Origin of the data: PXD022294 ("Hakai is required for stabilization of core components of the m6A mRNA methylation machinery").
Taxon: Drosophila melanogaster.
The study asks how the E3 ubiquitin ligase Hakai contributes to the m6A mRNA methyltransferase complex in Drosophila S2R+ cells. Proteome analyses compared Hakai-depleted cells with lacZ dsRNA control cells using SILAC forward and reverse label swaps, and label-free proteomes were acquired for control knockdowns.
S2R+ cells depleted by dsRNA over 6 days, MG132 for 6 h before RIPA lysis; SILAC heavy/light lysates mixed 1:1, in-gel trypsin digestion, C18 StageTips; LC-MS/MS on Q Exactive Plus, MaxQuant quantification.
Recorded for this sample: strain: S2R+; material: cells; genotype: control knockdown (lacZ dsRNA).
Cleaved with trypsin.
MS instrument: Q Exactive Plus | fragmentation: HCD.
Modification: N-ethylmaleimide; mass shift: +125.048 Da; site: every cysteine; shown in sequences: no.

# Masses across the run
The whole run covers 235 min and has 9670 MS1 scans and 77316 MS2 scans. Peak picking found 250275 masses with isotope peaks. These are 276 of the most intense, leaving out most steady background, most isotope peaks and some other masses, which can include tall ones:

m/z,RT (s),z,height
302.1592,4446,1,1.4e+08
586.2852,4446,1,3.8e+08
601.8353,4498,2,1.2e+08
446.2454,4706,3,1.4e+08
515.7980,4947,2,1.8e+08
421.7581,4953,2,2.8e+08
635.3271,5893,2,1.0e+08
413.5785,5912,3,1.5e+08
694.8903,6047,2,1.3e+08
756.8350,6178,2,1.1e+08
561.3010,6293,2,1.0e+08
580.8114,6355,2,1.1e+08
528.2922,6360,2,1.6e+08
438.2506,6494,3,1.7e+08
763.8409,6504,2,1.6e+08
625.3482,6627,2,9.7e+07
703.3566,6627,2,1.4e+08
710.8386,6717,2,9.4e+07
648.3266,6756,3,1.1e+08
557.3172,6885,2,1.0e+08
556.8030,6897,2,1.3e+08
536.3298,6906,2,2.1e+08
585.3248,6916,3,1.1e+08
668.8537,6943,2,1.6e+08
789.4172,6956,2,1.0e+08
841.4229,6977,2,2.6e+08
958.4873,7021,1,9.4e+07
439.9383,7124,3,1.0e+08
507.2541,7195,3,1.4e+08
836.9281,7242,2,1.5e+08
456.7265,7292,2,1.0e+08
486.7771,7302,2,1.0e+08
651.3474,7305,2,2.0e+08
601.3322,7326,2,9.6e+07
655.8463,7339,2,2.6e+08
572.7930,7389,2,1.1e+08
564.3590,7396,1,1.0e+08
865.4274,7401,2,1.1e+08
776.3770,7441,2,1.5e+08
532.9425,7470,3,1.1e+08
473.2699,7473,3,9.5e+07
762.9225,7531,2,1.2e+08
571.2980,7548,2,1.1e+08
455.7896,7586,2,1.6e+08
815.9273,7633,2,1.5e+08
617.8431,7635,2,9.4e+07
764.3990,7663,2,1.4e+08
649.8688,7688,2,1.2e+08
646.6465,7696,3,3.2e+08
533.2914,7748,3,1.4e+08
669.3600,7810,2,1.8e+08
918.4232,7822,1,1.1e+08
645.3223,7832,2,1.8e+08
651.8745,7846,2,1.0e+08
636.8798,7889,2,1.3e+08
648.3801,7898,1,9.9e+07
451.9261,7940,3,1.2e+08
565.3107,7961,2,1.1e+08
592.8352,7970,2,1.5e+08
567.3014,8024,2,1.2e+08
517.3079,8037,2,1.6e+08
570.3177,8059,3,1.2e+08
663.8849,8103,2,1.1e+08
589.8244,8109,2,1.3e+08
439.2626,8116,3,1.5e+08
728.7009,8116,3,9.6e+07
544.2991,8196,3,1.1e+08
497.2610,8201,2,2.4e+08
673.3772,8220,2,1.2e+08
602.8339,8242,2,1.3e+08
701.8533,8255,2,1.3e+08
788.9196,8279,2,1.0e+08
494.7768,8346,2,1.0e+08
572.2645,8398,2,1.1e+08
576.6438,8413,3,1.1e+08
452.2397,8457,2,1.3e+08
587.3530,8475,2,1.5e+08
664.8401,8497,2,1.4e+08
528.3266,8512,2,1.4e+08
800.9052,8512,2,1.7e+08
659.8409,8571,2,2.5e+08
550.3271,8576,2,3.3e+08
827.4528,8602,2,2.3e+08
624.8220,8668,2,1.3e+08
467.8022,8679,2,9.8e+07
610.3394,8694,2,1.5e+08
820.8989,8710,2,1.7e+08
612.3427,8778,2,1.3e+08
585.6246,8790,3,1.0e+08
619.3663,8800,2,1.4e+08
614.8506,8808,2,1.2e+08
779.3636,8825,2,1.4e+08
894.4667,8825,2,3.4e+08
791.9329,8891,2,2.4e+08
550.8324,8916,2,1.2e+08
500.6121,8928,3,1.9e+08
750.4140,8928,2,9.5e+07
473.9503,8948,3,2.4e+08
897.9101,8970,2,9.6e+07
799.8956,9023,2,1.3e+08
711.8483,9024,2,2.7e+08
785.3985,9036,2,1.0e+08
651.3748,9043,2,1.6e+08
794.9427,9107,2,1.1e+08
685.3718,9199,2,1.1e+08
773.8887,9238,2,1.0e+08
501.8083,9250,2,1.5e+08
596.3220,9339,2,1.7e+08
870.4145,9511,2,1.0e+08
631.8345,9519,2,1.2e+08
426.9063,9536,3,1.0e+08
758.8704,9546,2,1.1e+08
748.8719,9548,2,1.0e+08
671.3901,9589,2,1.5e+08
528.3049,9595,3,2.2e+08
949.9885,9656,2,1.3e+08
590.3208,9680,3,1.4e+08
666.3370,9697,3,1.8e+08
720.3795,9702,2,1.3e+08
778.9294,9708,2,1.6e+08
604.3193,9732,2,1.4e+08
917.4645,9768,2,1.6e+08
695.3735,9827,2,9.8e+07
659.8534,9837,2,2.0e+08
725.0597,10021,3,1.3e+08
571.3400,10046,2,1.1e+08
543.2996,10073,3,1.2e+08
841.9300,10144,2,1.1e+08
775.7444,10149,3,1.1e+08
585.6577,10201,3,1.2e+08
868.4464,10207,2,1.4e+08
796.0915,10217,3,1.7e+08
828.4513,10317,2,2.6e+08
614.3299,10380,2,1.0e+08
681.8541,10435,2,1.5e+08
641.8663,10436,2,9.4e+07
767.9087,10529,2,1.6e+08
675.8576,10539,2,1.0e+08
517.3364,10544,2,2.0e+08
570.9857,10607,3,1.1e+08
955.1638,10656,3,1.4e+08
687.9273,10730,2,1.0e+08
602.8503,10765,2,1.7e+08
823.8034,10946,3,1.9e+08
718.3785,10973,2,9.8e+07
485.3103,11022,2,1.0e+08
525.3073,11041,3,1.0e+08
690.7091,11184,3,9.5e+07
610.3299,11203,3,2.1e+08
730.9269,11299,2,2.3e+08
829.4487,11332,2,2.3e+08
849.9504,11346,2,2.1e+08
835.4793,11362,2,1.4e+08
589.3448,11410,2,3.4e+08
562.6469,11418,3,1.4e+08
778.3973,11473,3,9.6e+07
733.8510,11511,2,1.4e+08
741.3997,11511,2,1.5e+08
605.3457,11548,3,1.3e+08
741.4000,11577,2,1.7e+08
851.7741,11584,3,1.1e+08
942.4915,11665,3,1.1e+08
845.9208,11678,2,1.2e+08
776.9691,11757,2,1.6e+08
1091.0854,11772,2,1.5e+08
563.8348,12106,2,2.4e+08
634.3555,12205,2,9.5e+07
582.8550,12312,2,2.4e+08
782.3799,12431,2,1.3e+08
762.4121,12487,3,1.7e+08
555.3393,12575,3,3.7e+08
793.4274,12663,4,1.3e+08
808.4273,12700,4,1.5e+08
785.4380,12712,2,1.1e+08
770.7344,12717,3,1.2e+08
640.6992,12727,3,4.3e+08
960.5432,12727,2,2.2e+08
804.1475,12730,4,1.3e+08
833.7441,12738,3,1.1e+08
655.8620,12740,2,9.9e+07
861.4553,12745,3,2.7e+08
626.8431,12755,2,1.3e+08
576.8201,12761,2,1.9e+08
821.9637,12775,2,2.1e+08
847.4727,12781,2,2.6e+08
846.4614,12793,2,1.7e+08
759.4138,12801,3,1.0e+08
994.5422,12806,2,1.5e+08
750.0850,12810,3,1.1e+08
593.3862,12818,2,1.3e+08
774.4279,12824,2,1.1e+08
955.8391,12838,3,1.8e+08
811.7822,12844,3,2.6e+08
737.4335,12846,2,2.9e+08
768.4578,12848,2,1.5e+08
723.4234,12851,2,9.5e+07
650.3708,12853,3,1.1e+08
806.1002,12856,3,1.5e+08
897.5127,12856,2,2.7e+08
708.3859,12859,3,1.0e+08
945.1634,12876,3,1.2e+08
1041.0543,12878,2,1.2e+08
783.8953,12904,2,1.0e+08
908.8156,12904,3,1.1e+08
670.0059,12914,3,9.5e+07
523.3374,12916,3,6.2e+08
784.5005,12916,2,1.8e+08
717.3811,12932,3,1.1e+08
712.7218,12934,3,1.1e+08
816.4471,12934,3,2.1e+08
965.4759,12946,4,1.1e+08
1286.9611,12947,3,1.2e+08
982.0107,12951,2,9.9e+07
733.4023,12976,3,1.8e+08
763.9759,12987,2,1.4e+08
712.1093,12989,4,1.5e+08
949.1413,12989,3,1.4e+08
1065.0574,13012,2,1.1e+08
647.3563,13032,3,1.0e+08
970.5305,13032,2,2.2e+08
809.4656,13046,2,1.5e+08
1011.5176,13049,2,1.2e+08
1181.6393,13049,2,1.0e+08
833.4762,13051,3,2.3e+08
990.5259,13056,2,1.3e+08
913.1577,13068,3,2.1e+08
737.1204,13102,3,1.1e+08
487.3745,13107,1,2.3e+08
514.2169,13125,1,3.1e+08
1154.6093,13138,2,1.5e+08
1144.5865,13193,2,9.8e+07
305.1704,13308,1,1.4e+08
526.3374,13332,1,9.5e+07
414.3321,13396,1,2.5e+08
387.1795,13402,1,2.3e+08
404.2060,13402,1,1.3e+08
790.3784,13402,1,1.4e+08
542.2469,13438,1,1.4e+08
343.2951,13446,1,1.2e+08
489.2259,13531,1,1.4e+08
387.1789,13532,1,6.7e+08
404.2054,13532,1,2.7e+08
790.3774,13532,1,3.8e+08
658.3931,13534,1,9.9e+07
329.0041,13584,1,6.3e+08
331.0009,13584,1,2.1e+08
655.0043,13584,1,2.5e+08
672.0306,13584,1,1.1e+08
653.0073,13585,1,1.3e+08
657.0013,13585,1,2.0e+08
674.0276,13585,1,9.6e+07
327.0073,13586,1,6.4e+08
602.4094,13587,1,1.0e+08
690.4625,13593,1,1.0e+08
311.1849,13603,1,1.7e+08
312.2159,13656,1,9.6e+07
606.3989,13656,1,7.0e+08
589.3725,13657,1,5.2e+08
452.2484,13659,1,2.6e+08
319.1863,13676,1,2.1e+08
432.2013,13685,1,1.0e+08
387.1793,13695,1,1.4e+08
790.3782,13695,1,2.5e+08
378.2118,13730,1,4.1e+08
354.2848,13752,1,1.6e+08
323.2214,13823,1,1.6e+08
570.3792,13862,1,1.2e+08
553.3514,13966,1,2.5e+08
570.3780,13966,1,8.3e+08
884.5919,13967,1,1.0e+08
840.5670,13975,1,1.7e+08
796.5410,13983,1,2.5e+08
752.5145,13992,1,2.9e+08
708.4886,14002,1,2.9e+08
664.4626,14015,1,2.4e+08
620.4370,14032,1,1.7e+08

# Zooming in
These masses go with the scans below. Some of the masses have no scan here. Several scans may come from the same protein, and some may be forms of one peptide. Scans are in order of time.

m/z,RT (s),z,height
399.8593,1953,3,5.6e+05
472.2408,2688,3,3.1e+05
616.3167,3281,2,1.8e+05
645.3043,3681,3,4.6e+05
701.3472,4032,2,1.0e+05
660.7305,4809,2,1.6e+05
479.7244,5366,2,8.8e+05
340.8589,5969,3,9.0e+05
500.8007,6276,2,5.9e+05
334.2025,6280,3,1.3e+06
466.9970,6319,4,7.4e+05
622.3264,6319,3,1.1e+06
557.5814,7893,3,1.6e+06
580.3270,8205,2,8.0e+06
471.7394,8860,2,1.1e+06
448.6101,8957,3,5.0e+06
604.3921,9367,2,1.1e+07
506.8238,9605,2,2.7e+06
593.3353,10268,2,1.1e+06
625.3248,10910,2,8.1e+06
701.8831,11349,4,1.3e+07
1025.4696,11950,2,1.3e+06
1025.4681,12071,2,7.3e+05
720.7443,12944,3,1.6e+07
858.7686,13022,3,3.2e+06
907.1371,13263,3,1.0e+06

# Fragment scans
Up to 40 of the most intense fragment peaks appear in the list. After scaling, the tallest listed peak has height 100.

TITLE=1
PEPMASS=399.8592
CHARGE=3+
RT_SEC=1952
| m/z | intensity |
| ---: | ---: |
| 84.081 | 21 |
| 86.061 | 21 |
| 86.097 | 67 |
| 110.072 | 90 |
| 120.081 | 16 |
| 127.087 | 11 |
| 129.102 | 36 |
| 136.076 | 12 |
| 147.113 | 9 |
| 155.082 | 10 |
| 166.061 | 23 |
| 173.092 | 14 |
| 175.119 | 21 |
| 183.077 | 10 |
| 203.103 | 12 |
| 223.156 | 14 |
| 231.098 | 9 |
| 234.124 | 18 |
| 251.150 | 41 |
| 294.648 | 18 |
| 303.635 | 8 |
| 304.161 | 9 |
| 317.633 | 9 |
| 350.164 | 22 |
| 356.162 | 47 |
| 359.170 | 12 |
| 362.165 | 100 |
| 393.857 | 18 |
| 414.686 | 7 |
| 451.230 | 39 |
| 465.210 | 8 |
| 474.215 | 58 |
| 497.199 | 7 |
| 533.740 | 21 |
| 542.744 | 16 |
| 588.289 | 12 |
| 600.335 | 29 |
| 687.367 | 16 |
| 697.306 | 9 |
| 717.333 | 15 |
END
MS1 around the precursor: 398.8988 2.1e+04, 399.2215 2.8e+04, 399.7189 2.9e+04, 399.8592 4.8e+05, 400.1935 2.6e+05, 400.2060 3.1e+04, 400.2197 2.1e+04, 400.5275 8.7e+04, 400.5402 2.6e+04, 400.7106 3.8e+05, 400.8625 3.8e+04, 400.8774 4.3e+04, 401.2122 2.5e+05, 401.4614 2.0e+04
Assigned peaks: 86.097 is imm(L/I) | 110.072 is imm(H) | 120.081 is imm(F) | 175.119 is y1 | 203.103 is internal TE-CO | 223.156 is a2 | 231.098 is internal TE | 251.150 is b2 | 294.648 is y4 2+ | 304.161 is y2 | 350.164 is y5-H2O 2+ | 359.170 is y5 2+ | 362.165 is y8 3+ | 393.857 is parent-H2O 3+ | 414.686 is y6-H2O 2+ | 451.230 is y3 | 465.210 is y7-H2O 2+ | 474.215 is y7 2+ | 497.199 is internal HTEE | 533.740 is y8-H2O 2+ | 542.744 is y8 2+ | 588.289 is y4 | 717.333 is y5
Leading candidate: LHTEEHFER (prob. 0.99)
From: Protein deacetylase HDAC6 (HDAC6, M9PJN5)

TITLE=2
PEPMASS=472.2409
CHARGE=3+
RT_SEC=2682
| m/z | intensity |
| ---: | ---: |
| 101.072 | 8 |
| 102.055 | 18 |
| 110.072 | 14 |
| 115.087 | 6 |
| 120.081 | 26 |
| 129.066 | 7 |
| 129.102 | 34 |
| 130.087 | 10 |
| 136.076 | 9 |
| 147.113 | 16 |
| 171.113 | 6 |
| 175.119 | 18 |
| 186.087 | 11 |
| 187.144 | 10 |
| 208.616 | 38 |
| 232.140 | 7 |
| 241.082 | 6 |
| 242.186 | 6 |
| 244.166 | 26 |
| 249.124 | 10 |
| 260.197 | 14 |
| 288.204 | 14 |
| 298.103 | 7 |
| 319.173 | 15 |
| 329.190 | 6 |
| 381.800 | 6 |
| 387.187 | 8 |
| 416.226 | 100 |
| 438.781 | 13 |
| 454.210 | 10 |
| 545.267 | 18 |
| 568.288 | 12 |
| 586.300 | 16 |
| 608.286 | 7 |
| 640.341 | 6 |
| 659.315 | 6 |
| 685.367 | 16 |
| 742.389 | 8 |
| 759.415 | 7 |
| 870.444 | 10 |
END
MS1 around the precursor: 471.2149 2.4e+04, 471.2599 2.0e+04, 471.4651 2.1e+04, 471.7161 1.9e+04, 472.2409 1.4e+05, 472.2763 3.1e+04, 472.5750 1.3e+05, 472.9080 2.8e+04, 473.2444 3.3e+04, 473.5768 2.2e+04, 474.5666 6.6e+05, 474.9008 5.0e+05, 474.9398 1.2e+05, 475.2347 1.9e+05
Assigned peaks: 101.072 is imm(Q) | 102.055 is imm(E) | 110.072 is imm(H) | 136.076 is imm(Y) | 175.119 is y1 | 186.087 is internal GQ | 208.616 is y4 2+ | 232.140 is y2 | 319.173 is y3 | 416.226 is y4 | 545.267 is y5 | 568.288 is b5-H2O | 586.300 is b5 | 685.367 is b6 | 742.389 is b7 | 870.444 is b8
Leading candidate: VVHSYVGQEPSGR (prob. 0.99)
From: glutaminase (Gls, Q1RL13)

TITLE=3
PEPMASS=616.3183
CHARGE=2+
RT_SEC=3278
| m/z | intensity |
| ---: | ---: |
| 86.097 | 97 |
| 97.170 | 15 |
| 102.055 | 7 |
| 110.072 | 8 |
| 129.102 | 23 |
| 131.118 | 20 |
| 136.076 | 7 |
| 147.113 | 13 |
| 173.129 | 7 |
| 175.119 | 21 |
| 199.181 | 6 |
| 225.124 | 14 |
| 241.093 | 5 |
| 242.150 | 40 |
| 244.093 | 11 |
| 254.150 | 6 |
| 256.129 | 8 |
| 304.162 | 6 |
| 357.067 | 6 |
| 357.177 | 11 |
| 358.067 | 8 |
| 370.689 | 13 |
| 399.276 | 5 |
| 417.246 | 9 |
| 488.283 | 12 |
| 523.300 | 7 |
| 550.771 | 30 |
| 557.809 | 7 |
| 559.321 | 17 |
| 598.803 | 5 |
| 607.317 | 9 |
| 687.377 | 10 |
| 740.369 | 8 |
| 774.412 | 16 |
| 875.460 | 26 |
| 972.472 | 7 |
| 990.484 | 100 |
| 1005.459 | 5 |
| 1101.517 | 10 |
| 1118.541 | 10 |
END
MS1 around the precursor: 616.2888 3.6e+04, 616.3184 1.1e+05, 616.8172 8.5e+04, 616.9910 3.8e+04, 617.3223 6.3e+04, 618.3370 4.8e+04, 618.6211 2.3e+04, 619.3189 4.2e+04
Assigned peaks: 86.097 is imm(L/I) | 102.055 is imm(E) | 175.119 is y1 | 225.124 is b2-NH3 | 242.150 is b2 | 244.093 is internal QD | 304.162 is y2 | 357.177 is b3 | 417.246 is y3 | 488.283 is y4 | 550.771 is y10-H2O 2+ | 559.321 is y5 | 607.317 is parent-H2O 2+ | 687.377 is y6 | 774.412 is y7 | 875.460 is y8 | 972.472 is y9-H2O | 990.484 is y9 | 1101.517 is y10-NH3 | 1118.541 is y10
Leading candidate: IQDTSQAALER (prob. 0.99)
From: Pineapple eye protein (pie, Q9VKW2)

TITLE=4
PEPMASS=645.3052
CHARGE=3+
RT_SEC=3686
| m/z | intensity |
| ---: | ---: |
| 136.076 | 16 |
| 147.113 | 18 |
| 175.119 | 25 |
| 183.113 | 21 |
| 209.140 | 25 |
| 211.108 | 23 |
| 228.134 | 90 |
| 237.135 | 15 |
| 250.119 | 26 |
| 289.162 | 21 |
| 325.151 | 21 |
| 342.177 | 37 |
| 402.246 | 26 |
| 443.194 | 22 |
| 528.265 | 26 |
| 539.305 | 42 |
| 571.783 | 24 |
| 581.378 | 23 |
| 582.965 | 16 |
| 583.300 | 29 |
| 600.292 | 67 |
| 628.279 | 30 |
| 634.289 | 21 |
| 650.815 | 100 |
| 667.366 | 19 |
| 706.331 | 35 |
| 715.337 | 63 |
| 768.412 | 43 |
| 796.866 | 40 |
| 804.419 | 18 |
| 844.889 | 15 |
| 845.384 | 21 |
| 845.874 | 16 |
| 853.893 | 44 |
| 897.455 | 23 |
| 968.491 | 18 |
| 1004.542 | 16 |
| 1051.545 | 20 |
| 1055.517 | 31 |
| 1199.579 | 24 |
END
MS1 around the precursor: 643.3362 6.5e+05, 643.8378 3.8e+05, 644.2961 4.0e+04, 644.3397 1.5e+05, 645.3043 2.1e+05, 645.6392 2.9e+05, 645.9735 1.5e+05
Assigned peaks: 136.076 is imm(Y) | 175.119 is y1 | 211.108 is b2-NH3 | 228.134 is b2 | 289.162 is y2 | 325.151 is b3-NH3 | 342.177 is b3 | 402.246 is y3 | 528.265 is y9 2+ | 539.305 is y4 | 571.783 is y10 2+ | 600.292 is y11 2+ | 634.289 is b5 | 650.815 is y12 2+ | 667.366 is y5 | 706.331 is y13-H2O 2+ | 715.337 is y13 2+ | 768.412 is y6 | 796.866 is y14 2+ | 844.889 is y15-H2O 2+ | 845.384 is y15-NH3 2+ | 853.893 is y15 2+ | 897.455 is y7 | 968.491 is y8 | 1055.517 is y9 | 1199.579 is y11
Leading candidate: LNNYETGSSAETQHLNR (prob. 0.99)
From: glutaminase (Gls, Q1RL13)

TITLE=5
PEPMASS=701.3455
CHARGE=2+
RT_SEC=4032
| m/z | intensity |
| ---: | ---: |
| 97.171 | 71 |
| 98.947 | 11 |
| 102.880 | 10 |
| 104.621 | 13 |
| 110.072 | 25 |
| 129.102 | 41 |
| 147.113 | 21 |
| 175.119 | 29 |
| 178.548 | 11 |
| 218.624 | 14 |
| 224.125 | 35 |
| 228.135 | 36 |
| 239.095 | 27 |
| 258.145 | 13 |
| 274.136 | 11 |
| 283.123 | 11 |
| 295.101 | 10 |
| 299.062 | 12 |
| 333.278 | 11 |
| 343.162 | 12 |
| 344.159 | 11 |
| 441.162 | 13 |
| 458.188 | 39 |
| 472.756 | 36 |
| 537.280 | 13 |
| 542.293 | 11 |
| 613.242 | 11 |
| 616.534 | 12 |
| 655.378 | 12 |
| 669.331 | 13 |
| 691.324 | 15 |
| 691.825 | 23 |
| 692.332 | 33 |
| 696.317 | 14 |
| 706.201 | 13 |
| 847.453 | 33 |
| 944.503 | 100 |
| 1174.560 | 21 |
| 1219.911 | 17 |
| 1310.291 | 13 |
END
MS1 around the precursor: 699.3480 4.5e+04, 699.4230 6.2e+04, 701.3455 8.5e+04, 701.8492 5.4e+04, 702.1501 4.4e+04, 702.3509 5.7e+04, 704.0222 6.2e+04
Assigned peaks: 129.102 is y1-H2O | 147.113 is y1 | 228.135 is b2 | 343.162 is b3 | 441.162 is b4-NH3 | 458.188 is b4 | 472.756 is y9 2+ | 847.453 is y8 | 944.503 is y9 | 1174.560 is y11
Leading candidate: LNDDPPSTSTLNK (prob. 0.90)
From: Tonsoku-like protein (CG7457, Q9VSA4)

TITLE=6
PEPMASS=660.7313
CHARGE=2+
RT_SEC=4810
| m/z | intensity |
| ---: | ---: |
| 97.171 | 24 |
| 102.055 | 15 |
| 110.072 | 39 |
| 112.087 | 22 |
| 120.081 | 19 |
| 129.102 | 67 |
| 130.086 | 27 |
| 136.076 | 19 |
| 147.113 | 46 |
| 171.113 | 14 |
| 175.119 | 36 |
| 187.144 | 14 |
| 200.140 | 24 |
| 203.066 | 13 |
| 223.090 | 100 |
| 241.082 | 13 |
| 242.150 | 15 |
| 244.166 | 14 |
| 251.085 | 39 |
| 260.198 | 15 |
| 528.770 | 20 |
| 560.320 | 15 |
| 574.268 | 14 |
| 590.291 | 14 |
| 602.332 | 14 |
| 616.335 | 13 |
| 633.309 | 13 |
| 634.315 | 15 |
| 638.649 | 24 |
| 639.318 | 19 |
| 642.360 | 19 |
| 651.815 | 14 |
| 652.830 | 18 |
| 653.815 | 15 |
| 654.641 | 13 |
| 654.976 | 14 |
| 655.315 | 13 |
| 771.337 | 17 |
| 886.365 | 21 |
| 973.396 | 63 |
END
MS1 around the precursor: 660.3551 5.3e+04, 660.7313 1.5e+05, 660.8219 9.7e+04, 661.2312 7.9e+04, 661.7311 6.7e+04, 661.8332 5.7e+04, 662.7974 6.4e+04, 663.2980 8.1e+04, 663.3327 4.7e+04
Assigned peaks: none
Leading candidate: no peptide assigned

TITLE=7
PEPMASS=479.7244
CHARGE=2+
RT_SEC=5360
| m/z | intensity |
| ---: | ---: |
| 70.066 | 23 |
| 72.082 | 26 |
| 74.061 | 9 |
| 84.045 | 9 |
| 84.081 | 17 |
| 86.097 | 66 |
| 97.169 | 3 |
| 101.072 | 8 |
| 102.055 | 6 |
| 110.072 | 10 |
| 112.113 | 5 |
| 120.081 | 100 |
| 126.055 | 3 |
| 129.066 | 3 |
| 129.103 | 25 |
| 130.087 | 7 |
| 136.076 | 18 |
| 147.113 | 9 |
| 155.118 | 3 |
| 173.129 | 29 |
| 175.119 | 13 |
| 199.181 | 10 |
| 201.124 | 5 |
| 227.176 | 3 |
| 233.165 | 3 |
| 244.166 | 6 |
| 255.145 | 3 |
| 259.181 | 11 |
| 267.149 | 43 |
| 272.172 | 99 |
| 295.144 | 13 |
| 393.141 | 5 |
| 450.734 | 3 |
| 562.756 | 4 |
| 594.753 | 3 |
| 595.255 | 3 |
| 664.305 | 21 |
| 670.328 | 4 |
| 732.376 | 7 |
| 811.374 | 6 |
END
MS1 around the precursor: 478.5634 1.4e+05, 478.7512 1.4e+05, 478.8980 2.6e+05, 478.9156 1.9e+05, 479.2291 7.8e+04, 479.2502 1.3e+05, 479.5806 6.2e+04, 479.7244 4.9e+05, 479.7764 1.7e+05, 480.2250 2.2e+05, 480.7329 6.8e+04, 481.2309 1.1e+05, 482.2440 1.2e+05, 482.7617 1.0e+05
Assigned peaks: 70.066 is imm(P) | 120.081 is imm(F) | 136.076 is imm(Y) | 175.119 is y1 | 255.145 is y2-NH3 | 267.149 is a2 | 272.172 is y2 | 295.144 is b2 | 393.141 is internal YND | 664.305 is y5 | 811.374 is y6
Leading candidate: FFYNDPR (prob. 0.95)
From: Protein deacetylase HDAC6 (HDAC6, M9PJN5)

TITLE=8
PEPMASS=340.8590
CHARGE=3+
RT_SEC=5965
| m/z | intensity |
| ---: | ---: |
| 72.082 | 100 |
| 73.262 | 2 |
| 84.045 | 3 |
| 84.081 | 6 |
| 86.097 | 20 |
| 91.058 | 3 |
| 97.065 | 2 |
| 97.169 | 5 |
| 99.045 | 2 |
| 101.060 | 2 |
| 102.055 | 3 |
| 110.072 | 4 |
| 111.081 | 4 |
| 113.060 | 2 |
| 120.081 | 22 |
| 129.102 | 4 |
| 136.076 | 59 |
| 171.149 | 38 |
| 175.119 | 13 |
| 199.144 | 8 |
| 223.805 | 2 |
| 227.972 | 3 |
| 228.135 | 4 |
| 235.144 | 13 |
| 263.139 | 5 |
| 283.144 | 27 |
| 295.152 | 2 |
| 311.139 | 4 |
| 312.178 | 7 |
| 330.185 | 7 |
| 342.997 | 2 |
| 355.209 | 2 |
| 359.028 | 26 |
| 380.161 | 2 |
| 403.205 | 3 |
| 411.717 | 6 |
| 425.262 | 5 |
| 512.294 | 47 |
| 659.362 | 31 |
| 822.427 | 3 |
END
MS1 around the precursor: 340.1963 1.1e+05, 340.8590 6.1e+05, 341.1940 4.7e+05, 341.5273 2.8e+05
Assigned peaks: 72.082 is imm(V) | 86.097 is imm(L/I) | 110.072 is imm(H) | 120.081 is imm(F) | 136.076 is imm(Y) | 171.149 is a2 | 175.119 is y1 | 199.144 is b2 | 235.144 is internal VY-CO | 263.139 is internal VY | 283.144 is internal YF-CO | 295.152 is y2-NH3 | 311.139 is internal YF | 312.178 is y2 | 330.185 is y5 2+ | 403.205 is y6-NH3 2+ | 411.717 is y6 2+ | 425.262 is y3 | 512.294 is y4 | 659.362 is y5 | 822.427 is y6
Leading candidate: VVYFSIHR (prob. 0.99)
From: Protein deacetylase HDAC6 (HDAC6, M9PJN5)

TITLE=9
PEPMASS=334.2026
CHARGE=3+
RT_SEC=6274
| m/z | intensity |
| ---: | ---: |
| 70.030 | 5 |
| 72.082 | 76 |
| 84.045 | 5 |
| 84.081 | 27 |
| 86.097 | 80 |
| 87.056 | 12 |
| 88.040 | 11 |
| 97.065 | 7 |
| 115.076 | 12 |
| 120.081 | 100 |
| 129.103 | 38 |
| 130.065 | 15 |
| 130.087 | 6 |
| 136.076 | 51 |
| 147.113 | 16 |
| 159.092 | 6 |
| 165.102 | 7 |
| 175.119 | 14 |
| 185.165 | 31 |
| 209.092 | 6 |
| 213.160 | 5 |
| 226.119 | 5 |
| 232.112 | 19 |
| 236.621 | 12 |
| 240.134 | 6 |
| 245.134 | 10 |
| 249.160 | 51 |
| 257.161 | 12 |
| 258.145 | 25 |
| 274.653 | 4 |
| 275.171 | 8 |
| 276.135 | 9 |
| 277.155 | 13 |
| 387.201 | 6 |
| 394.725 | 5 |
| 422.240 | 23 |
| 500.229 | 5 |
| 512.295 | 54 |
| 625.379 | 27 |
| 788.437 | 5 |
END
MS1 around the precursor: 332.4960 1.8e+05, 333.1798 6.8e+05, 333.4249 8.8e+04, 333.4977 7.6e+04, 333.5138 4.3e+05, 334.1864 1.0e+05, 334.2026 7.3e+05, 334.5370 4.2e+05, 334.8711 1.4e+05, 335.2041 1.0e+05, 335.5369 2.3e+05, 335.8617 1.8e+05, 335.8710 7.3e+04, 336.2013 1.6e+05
Assigned peaks: 72.082 is imm(V) | 86.097 is imm(L/I) | 136.076 is imm(Y) | 175.119 is y1 | 185.165 is a2 | 213.160 is b2 | 249.160 is internal LY-CO | 277.155 is internal LY | 394.725 is y6 2+ | 512.295 is y4 | 625.379 is y5 | 788.437 is y6
Leading candidate: VLYISLHR (prob. 0.95)
From: Protein deacetylase HDAC6 (HDAC6, M9PJN5)

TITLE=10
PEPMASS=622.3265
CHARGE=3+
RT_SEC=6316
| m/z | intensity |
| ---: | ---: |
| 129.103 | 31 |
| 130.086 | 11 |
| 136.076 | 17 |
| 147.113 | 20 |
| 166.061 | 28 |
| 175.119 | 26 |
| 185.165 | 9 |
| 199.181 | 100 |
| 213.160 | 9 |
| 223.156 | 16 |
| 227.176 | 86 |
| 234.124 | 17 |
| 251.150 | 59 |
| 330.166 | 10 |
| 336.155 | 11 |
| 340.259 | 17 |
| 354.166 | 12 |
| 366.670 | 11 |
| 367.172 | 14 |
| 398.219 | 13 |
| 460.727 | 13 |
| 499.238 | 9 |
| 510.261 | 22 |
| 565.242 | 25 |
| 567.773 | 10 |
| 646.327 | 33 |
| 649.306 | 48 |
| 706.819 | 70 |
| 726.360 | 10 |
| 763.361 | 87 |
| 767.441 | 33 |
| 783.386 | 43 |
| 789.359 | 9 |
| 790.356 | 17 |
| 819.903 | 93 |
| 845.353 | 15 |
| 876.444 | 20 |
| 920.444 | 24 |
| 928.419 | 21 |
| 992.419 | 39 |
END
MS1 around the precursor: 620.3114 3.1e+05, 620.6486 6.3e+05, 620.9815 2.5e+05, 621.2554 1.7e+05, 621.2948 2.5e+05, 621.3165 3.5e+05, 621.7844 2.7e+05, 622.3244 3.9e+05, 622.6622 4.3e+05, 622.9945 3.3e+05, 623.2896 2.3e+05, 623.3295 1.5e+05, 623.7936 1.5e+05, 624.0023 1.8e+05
Assigned peaks: 136.076 is imm(Y) | 175.119 is y1 | 199.181 is a2 | 227.176 is b2 | 340.259 is b3 | 460.727 is y8 2+ | 510.261 is y9 2+ | 567.773 is y10 2+ | 646.327 is y6 | 649.306 is y11 2+ | 706.819 is y12 2+ | 763.361 is y13 2+ | 783.386 is y7 | 819.903 is y14 2+ | 876.444 is y15 2+ | 920.444 is y8
Leading candidate: ILIIDYDVHHGQGTQR (prob. 0.99)
From: Protein deacetylase HDAC6 (HDAC6, M9PJN5)

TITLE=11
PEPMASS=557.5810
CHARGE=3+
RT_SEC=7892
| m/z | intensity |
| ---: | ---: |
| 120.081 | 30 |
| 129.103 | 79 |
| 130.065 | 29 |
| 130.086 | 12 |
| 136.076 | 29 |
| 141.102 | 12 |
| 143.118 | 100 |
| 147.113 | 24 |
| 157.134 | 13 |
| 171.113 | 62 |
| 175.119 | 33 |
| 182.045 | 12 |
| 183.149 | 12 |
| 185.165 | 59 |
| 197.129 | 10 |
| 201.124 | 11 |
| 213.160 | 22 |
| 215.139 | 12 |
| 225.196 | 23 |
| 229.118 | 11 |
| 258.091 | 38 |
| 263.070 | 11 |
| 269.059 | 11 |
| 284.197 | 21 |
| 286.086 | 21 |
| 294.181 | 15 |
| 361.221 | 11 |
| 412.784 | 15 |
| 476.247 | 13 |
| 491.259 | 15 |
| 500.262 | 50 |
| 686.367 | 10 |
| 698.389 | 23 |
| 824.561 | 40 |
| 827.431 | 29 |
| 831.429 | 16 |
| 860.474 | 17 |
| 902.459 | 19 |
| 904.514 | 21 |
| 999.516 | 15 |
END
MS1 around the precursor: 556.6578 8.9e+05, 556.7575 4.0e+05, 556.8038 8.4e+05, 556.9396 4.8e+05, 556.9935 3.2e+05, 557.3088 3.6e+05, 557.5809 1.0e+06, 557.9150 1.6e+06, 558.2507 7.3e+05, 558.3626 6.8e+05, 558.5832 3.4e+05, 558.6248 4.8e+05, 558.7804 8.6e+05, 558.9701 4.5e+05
Assigned peaks: none
Leading candidate: unidentified

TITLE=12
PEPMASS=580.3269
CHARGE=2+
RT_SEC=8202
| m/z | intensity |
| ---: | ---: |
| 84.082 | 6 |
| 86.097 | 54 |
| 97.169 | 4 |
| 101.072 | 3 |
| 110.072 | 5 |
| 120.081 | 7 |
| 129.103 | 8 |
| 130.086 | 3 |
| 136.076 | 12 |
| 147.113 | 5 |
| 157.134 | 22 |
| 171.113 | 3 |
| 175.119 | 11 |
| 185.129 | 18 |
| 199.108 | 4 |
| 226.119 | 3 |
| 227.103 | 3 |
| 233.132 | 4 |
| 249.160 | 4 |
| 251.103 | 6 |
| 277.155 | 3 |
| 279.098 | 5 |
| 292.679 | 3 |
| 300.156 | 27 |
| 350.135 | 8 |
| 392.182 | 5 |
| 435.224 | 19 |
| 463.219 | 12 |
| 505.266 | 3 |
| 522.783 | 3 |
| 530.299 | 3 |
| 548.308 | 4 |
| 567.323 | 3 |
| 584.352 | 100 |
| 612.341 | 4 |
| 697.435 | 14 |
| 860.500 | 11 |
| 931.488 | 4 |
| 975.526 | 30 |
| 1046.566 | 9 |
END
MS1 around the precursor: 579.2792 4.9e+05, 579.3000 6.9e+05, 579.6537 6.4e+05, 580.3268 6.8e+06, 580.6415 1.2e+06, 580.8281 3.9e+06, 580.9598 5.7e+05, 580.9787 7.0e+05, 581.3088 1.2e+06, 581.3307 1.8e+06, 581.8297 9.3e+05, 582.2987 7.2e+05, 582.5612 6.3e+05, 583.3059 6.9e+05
Assigned peaks: 86.097 is imm(L/I) | 101.072 is imm(Q) | 136.076 is imm(Y) | 157.134 is a2 | 175.119 is y1 | 185.129 is b2 | 226.119 is internal PQ | 249.160 is internal YI-CO | 251.103 is internal DY-CO | 277.155 is internal YI | 279.098 is internal DY | 292.679 is y5 2+ | 300.156 is b3 | 350.135 is internal ADY | 392.182 is internal DYI | 435.224 is a4 | 463.219 is b4 | 567.323 is y5-NH3 | 584.352 is y5 | 697.435 is y6 | 860.500 is y7 | 975.526 is y8 | 1046.566 is y9
Leading candidate: LADYIPQLAR (prob. 0.99)
From: glutaminase (Gls, Q1RL13)

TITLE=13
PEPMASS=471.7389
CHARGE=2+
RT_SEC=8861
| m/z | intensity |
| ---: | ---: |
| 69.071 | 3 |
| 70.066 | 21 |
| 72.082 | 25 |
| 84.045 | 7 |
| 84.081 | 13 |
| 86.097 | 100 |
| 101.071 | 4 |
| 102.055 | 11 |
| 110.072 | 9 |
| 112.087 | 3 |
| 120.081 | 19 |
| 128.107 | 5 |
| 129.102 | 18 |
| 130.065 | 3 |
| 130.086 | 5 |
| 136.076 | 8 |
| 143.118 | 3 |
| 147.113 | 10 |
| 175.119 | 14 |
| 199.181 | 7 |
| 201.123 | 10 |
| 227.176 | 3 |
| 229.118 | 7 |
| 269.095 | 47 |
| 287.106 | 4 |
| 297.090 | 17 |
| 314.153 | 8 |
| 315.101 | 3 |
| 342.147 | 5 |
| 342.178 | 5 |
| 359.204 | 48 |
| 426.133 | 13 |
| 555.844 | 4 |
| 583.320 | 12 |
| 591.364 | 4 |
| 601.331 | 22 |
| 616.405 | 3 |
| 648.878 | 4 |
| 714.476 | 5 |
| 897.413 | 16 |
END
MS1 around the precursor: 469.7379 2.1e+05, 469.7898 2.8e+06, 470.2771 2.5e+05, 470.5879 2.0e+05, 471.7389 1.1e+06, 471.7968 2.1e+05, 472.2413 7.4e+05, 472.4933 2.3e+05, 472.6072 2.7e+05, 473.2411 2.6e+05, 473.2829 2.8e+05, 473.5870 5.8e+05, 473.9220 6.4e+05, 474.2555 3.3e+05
Assigned peaks: 70.066 is imm(P) | 84.045 is imm(E-H2O) | 86.097 is imm(L/I) | 102.055 is imm(E) | 112.087 is imm(R-NH3) | 175.119 is y1 | 314.153 is a2 | 342.147 is b2 | 342.178 is y3-NH3 | 359.204 is y3 | 583.320 is y5-H2O | 601.331 is y5
Leading candidate: CLELPSR (prob. 0.60)
From: Protein deacetylase HDAC6 (HDAC6, M9PJN5), if the peptide is right

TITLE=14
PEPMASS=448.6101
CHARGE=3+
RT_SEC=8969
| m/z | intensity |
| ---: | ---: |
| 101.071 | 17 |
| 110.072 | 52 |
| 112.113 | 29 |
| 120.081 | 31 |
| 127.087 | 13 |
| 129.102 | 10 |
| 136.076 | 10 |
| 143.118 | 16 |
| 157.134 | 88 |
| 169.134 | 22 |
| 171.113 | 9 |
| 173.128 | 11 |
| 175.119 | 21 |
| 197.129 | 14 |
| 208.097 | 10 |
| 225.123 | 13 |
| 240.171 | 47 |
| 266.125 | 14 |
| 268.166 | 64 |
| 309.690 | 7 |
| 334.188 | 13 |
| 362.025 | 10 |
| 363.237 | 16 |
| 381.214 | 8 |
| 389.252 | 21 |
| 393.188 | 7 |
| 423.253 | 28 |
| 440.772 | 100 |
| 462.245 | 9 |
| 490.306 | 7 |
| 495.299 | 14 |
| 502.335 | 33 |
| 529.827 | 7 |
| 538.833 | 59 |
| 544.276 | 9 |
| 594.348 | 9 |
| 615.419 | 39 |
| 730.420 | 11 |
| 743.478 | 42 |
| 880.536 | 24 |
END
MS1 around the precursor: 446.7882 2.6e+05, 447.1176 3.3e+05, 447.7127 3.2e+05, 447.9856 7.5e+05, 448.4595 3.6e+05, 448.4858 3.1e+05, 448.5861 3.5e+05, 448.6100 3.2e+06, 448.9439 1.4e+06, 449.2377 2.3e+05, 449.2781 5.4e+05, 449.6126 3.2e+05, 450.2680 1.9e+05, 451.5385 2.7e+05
Assigned peaks: none
Leading candidate: unknown

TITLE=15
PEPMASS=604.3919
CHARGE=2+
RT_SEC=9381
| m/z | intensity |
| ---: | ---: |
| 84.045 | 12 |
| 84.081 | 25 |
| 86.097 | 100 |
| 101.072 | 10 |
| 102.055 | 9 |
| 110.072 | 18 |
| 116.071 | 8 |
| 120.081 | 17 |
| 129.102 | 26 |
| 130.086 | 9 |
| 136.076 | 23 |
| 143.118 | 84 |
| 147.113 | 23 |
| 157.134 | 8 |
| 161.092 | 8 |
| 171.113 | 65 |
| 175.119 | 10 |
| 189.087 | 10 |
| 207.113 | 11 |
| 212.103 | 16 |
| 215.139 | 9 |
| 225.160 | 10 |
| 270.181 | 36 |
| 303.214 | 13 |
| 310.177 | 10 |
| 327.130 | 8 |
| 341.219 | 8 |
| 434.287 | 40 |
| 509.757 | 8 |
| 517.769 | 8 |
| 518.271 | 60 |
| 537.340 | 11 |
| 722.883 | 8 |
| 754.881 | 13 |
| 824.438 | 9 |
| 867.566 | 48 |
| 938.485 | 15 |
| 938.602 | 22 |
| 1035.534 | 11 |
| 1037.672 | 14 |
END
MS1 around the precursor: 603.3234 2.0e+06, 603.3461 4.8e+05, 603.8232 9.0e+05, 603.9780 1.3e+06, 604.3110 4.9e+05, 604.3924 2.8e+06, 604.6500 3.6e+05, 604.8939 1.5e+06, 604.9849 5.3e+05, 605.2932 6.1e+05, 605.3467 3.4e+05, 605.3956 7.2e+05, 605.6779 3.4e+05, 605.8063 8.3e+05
Assigned peaks: 84.081 is imm(K-NH3) | 86.097 is imm(L/I) | 129.102 is y1-H2O | 130.086 is y1-NH3 | 143.118 is a2 | 147.113 is y1 | 171.113 is b2 | 212.103 is internal PN | 270.181 is b3 | 341.219 is b4 | 434.287 is y8 2+ | 537.340 is internal PNIVL | 867.566 is y8 | 938.602 is y9 | 1037.672 is y10
Leading candidate: AVVAPNIVLIAK (prob. 0.90)
From: glutaminase (Gls, Q1RL13)

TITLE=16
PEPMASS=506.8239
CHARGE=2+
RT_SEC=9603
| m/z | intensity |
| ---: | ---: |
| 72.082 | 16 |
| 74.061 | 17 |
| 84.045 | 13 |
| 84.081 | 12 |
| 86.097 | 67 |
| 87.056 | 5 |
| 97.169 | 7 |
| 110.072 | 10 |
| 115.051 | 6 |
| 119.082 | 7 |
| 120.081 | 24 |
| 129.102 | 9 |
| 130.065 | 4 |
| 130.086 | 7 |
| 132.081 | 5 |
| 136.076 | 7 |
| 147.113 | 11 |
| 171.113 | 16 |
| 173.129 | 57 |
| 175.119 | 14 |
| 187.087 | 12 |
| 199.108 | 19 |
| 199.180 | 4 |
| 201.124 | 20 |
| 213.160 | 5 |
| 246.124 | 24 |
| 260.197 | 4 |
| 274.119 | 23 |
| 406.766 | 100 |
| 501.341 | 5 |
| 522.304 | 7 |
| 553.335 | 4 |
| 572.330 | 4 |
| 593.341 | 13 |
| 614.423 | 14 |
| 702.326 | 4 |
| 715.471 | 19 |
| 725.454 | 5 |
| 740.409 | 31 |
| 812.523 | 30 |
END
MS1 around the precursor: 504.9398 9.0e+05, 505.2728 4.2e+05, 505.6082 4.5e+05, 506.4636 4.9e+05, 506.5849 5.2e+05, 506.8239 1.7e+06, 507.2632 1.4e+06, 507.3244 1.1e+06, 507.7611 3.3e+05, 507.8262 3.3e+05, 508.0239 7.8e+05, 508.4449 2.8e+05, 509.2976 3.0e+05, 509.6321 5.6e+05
Assigned peaks: 74.061 is imm(T) | 84.045 is imm(Q-NH3) | 84.081 is imm(K-NH3) | 86.097 is imm(L/I) | 129.102 is y1-H2O | 130.086 is y1-NH3 | 147.113 is y1 | 171.113 is internal PT-CO | 173.129 is a2 | 199.108 is internal PT | 201.124 is b2 | 260.197 is y2 | 406.766 is y7 2+ | 501.341 is y4 | 553.335 is internal PTLLQ | 614.423 is y5 | 715.471 is y6 | 812.523 is y7
Leading candidate: SLPTLLQLK (prob. 0.99)
From: Tonsoku-like protein (CG7457, Q9VSA4)

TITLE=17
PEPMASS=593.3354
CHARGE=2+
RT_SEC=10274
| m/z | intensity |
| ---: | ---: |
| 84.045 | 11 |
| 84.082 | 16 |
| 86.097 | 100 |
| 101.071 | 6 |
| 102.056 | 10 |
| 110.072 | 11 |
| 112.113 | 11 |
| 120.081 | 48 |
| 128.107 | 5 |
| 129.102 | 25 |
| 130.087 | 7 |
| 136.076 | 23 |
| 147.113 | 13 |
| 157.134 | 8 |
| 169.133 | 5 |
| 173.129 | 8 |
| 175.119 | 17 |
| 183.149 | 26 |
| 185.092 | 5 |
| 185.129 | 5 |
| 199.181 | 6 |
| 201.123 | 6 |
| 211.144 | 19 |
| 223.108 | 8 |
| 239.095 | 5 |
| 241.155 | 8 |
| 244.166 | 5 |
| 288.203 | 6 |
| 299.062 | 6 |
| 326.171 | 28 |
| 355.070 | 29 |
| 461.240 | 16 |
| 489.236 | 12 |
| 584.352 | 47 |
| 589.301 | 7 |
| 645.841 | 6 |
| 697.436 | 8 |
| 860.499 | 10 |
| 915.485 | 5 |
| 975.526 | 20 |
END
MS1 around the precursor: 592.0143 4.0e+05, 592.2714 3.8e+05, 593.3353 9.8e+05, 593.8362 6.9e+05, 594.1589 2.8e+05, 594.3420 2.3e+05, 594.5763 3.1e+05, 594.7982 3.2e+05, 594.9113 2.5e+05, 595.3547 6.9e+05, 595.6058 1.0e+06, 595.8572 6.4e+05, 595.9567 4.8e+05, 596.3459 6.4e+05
Against scan 12, this peptide measures about 26.02 Da heavier. Recurring here: that scan's y1, y5, y6, y7 and y8. Moved by the same mass: that scan's b2 to 211.144, b3 to 326.171, b4 to 489.236.
Assigned peaks: 84.045 is imm(Q-NH3) | 86.097 is imm(L/I) | 101.071 is imm(Q) | 112.113 is a1 | 136.076 is imm(Y) | 157.134 is internal LA-CO | 175.119 is y1 | 183.149 is a2 | 185.129 is internal LA | 211.144 is b2 | 326.171 is b3 | 461.240 is a4 | 489.236 is b4 | 584.352 is y5 | 697.436 is y6 | 860.499 is y7 | 975.526 is y8
Leading candidate: [+26.0157]-LADYIPQLAR (prob. 0.80)
From: glutaminase (Gls, Q1RL13), if the peptide is right

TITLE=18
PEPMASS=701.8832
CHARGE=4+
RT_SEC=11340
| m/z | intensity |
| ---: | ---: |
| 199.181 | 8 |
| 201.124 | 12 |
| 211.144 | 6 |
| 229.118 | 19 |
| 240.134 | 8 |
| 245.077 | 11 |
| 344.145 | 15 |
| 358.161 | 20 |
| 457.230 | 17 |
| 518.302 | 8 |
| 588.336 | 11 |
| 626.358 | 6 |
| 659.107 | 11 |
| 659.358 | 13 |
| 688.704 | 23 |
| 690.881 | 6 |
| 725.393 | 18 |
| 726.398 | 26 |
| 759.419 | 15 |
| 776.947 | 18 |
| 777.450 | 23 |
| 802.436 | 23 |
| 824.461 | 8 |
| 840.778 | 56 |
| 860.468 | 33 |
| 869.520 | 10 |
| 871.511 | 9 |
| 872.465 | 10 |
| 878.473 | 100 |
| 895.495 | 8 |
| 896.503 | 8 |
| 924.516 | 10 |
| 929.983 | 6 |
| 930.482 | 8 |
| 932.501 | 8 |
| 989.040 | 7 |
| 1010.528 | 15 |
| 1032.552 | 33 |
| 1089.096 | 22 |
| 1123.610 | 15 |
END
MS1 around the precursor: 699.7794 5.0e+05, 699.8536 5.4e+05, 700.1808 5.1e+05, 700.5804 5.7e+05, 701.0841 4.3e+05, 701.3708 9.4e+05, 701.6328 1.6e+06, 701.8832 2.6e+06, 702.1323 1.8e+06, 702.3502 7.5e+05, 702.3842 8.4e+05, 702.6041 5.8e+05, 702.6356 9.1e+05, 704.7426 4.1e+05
Assigned peaks: none
Leading candidate: no confident match

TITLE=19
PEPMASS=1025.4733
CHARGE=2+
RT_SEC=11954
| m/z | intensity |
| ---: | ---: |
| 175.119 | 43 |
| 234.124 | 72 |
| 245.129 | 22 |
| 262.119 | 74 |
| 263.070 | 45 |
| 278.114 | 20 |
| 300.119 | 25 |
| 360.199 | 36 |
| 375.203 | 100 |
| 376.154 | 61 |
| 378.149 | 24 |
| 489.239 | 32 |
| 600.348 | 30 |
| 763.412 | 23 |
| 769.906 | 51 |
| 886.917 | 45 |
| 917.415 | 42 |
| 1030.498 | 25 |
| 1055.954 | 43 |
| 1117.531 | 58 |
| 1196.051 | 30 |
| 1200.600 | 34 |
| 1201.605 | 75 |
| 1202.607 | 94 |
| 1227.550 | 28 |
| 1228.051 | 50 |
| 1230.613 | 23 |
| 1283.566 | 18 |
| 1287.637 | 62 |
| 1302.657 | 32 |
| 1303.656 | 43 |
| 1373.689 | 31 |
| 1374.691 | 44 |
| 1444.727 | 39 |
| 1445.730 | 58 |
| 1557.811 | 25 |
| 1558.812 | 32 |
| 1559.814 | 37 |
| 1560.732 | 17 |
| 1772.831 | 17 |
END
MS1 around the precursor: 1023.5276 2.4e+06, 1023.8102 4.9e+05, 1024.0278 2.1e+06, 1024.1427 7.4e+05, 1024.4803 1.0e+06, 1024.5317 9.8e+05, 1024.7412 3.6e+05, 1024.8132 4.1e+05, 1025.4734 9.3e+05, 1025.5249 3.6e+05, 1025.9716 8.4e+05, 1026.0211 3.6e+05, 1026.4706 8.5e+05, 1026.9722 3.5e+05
Assigned peaks: 175.119 is y1 | 278.114 is b2 | 300.119 is internal PDS | 360.199 is y3 | 886.917 is y15 2+ | 917.415 is y7 | 1030.498 is y8 | 1117.531 is y9 | 1230.613 is y10 | 1287.637 is y11 | 1772.831 is y15
Leading candidate: YNPDSWGLSICTIDGQR (prob. 0.99)
From: glutaminase (Gls, Q1RL13)

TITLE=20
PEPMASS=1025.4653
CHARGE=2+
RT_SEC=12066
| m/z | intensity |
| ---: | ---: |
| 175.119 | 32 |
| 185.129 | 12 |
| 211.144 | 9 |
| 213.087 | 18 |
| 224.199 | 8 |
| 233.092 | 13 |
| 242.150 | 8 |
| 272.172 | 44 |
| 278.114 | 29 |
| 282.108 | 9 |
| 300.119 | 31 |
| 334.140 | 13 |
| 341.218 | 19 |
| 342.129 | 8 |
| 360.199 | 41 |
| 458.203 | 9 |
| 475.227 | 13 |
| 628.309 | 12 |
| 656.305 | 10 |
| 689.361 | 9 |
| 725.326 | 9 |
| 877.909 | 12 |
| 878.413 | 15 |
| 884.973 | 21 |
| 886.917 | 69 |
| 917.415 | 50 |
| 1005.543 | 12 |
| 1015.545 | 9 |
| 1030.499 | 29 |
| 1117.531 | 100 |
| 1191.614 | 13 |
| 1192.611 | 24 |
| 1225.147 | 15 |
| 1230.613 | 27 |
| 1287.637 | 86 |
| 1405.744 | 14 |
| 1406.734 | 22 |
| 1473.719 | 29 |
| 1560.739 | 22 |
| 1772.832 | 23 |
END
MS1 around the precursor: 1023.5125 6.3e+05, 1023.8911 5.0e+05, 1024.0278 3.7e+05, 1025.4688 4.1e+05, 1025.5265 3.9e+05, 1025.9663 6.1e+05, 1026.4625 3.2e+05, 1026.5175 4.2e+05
Same precursor as scan 19, but 2 min later. Shared peaks include that scan's y3, y7, y8, y9, y10, y11, y15 and y15 2+.
Assigned peaks: 175.119 is y1 | 213.087 is internal PD | 278.114 is b2 | 282.108 is internal PDS-H2O | 300.119 is internal PDS | 360.199 is y3 | 458.203 is y4-NH3 | 475.227 is y4 | 656.305 is internal PDSWGL | 689.361 is y6 | 877.909 is y15-H2O 2+ | 878.413 is y15-H2O 2+ 13C | 886.917 is y15 2+ | 917.415 is y7 | 1030.499 is y8 | 1117.531 is y9 | 1230.613 is y10 | 1287.637 is y11 | 1473.719 is y12 | 1560.739 is y13 | 1772.832 is y15
Leading candidate: YNPDSWGLSICTIDGQR (prob. 0.99)
From: glutaminase (Gls, Q1RL13)

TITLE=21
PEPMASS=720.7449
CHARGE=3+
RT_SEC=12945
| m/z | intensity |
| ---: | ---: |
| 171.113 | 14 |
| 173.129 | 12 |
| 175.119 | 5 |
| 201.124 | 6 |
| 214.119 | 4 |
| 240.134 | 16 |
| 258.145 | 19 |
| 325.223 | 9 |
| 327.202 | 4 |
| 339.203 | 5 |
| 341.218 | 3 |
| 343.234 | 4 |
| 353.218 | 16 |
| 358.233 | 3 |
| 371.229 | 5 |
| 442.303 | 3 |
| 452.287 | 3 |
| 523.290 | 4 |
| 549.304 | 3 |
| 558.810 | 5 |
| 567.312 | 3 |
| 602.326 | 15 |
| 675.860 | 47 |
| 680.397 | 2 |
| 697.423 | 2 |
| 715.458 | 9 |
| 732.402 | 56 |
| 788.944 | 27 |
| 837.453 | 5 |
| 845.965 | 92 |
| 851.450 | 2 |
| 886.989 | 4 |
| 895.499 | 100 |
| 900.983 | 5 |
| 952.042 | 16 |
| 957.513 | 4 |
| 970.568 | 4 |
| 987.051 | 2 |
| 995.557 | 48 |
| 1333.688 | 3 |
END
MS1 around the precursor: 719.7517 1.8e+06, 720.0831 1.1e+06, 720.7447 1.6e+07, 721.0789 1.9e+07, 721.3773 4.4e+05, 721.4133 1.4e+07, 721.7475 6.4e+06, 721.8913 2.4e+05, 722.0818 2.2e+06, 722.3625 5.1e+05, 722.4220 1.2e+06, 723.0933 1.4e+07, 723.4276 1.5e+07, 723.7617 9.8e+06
Assigned peaks: 171.113 is b2 | 173.129 is internal LS-CO | 175.119 is y1 | 201.124 is internal LS | 214.119 is internal VN | 240.134 is b3-H2O | 258.145 is b3 | 327.202 is internal IVN | 341.218 is internal NLL | 343.234 is a4 | 353.218 is b4-H2O | 358.233 is y6 2+ | 371.229 is b4 | 452.287 is b5-H2O | 523.290 is y10 2+ | 558.810 is y11 2+ | 567.312 is b6-NH3 | 602.326 is y12 2+ | 675.860 is y13 2+ | 680.397 is b7-NH3 | 697.423 is b7 | 715.458 is y6 | 732.402 is y14 2+ | 788.944 is y15 2+ | 837.453 is y16-NH3 2+ | 845.965 is y16 2+ | 886.989 is y17-NH3 2+ | 895.499 is y17 2+ | 952.042 is y18 2+ | 957.513 is y9-NH3 | 987.051 is y19-NH3 2+ | 995.557 is y19 2+ | 1333.688 is y13-NH3
Leading candidate: GLSIVNLLFSAASGDVTALRR (prob. 0.99)
From: glutaminase (Gls, Q1RL13)

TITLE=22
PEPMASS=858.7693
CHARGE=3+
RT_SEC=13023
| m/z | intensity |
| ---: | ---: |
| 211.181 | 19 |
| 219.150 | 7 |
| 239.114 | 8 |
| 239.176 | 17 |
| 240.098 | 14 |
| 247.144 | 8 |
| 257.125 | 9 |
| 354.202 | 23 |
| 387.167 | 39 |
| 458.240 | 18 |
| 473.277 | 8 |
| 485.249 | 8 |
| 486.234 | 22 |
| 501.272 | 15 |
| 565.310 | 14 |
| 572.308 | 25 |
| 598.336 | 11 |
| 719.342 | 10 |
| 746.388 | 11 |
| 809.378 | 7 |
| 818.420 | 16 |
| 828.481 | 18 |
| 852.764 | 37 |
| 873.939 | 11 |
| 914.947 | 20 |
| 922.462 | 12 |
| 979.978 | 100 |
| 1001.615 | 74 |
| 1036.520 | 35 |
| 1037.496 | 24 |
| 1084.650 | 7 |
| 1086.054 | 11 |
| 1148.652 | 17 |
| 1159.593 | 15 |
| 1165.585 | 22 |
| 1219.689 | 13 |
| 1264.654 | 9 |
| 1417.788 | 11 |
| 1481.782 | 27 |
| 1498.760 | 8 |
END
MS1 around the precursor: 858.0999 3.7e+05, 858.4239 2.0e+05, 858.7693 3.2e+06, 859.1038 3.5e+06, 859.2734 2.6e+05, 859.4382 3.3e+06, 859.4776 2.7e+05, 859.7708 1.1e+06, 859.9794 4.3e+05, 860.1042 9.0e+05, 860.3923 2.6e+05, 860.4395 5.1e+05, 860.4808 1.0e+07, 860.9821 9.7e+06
Assigned peaks: 219.150 is internal FV-CO | 239.114 is b2-H2O | 240.098 is b2-NH3 | 247.144 is internal FV | 257.125 is b2 | 387.167 is b3-NH3 | 485.249 is b4-H2O | 486.234 is b4-NH3 | 565.310 is y4 | 598.336 is b5-H2O | 809.378 is y6 | 852.764 is parent-H2O 3+ | 873.939 is y14 2+ | 922.462 is y7 | 979.978 is y16 2+ | 1036.520 is y17 2+ | 1037.496 is y8 | 1086.054 is y18 2+ | 1159.593 is y19 2+ | 1165.585 is y9 | 1264.654 is y10 | 1498.760 is y12
Leading candidate: QQFVIPDFTSFVKDIEDIYNR (prob. 0.99)
From: glutaminase (Gls, Q1RL13)

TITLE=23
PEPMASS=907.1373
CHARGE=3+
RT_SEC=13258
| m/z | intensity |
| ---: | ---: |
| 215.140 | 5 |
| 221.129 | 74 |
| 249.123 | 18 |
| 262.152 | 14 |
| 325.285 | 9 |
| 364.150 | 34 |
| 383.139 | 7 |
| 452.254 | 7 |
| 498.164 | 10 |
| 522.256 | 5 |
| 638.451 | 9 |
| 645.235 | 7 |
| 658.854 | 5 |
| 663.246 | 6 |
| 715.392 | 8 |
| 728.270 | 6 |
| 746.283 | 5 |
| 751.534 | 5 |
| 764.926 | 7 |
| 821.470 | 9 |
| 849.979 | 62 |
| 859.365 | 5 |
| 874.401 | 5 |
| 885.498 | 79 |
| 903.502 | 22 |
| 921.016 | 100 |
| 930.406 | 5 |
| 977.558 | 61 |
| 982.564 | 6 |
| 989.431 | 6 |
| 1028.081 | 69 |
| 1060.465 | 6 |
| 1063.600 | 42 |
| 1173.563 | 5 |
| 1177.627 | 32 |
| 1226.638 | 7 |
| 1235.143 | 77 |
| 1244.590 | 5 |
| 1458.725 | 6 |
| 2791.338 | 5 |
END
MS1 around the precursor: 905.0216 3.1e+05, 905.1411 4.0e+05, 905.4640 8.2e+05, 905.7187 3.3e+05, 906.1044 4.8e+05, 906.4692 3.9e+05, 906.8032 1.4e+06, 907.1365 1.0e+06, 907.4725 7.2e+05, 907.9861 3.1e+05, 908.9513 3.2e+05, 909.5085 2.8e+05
Assigned peaks: 215.140 is internal TL | 221.129 is a2 | 249.123 is b2 | 262.152 is y2 | 364.150 is b3 | 452.254 is y8 2+ | 645.235 is b5-H2O | 658.854 is y12 2+ | 663.246 is b5 | 715.392 is y13 2+ | 746.283 is b6-H2O | 764.926 is y14 2+ | 821.470 is y15 2+ | 849.979 is y16 2+ | 859.365 is b7-H2O | 885.498 is y17 2+ | 903.502 is y8 | 921.016 is y18 2+ | 930.406 is b8-H2O | 977.558 is y19 2+ | 1028.081 is y20 2+ | 1063.600 is y21 2+ | 1177.627 is y22 2+ | 1226.638 is y23-NH3 2+ | 1235.143 is y23 2+
Leading candidate: TFDCATLAAGLVLQAVDSVLRGESR picked at isotope +2 (prob. 0.99)
From: Protein deacetylase HDAC6 (HDAC6, M9PJN5)

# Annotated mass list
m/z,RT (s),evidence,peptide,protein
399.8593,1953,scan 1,LHTEEHFER,HDAC6
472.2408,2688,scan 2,VVHSYVGQEPSGR,Gls
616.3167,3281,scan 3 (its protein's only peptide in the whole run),IQDTSQAALER,pie (rests on one peptide)
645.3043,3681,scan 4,LNNYETGSSAETQHLNR,Gls
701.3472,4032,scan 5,LNDDPPSTSTLNK,CG7457
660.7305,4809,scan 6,unassigned,-
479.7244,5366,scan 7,FFYNDPR,HDAC6
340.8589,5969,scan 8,VVYFSIHR,HDAC6
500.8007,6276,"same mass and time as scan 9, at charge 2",VLYISLHR,HDAC6
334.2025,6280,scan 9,VLYISLHR,HDAC6
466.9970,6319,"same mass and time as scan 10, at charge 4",ILIIDYDVHHGQGTQR,HDAC6
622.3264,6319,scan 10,ILIIDYDVHHGQGTQR,HDAC6
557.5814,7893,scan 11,unassigned,-
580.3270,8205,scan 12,LADYIPQLAR,Gls
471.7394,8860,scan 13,CLELPSR (uncertain),"HDAC6, if the peptide is right"
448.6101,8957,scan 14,unassigned,-
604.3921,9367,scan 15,AVVAPNIVLIAK,Gls
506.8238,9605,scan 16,SLPTLLQLK,CG7457
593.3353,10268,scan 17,[+26.0157]-LADYIPQLAR (uncertain),"Gls, if the peptide is right"
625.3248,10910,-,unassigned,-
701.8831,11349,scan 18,unassigned,-
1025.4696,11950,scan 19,YNPDSWGLSICTIDGQR,Gls
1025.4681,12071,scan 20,YNPDSWGLSICTIDGQR,Gls
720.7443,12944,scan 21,GLSIVNLLFSAASGDVTALRR,Gls
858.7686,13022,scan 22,QQFVIPDFTSFVKDIEDIYNR,Gls
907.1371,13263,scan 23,TFDCATLAAGLVLQAVDSVLRGESR picked at isotope +2,HDAC6

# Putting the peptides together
- Scans 1, 7, 8, 9, 10 and 23: 6 peptides of Protein deacetylase HDAC6 (HDAC6, M9PJN5). These scans cover residues 164-172, 268-298, 628-652 and 718-725 of its 1179 residues. Scan 13 may belong here too.
- Scans 2, 4, 12, 15, 19, 20, 21 and 22: 7 peptides of glutaminase (Gls, Q1RL13). These scans cover residues 160-176, 181-192, 196-216, 225-251, 283-295 and 534-554 of its 775 residues. Scan 17 may belong here too.
- Scans 5 and 16: 2 peptides of Tonsoku-like protein (CG7457, Q9VSA4). These scans cover residues 765-777 and 1109-1117 of its 1405 residues.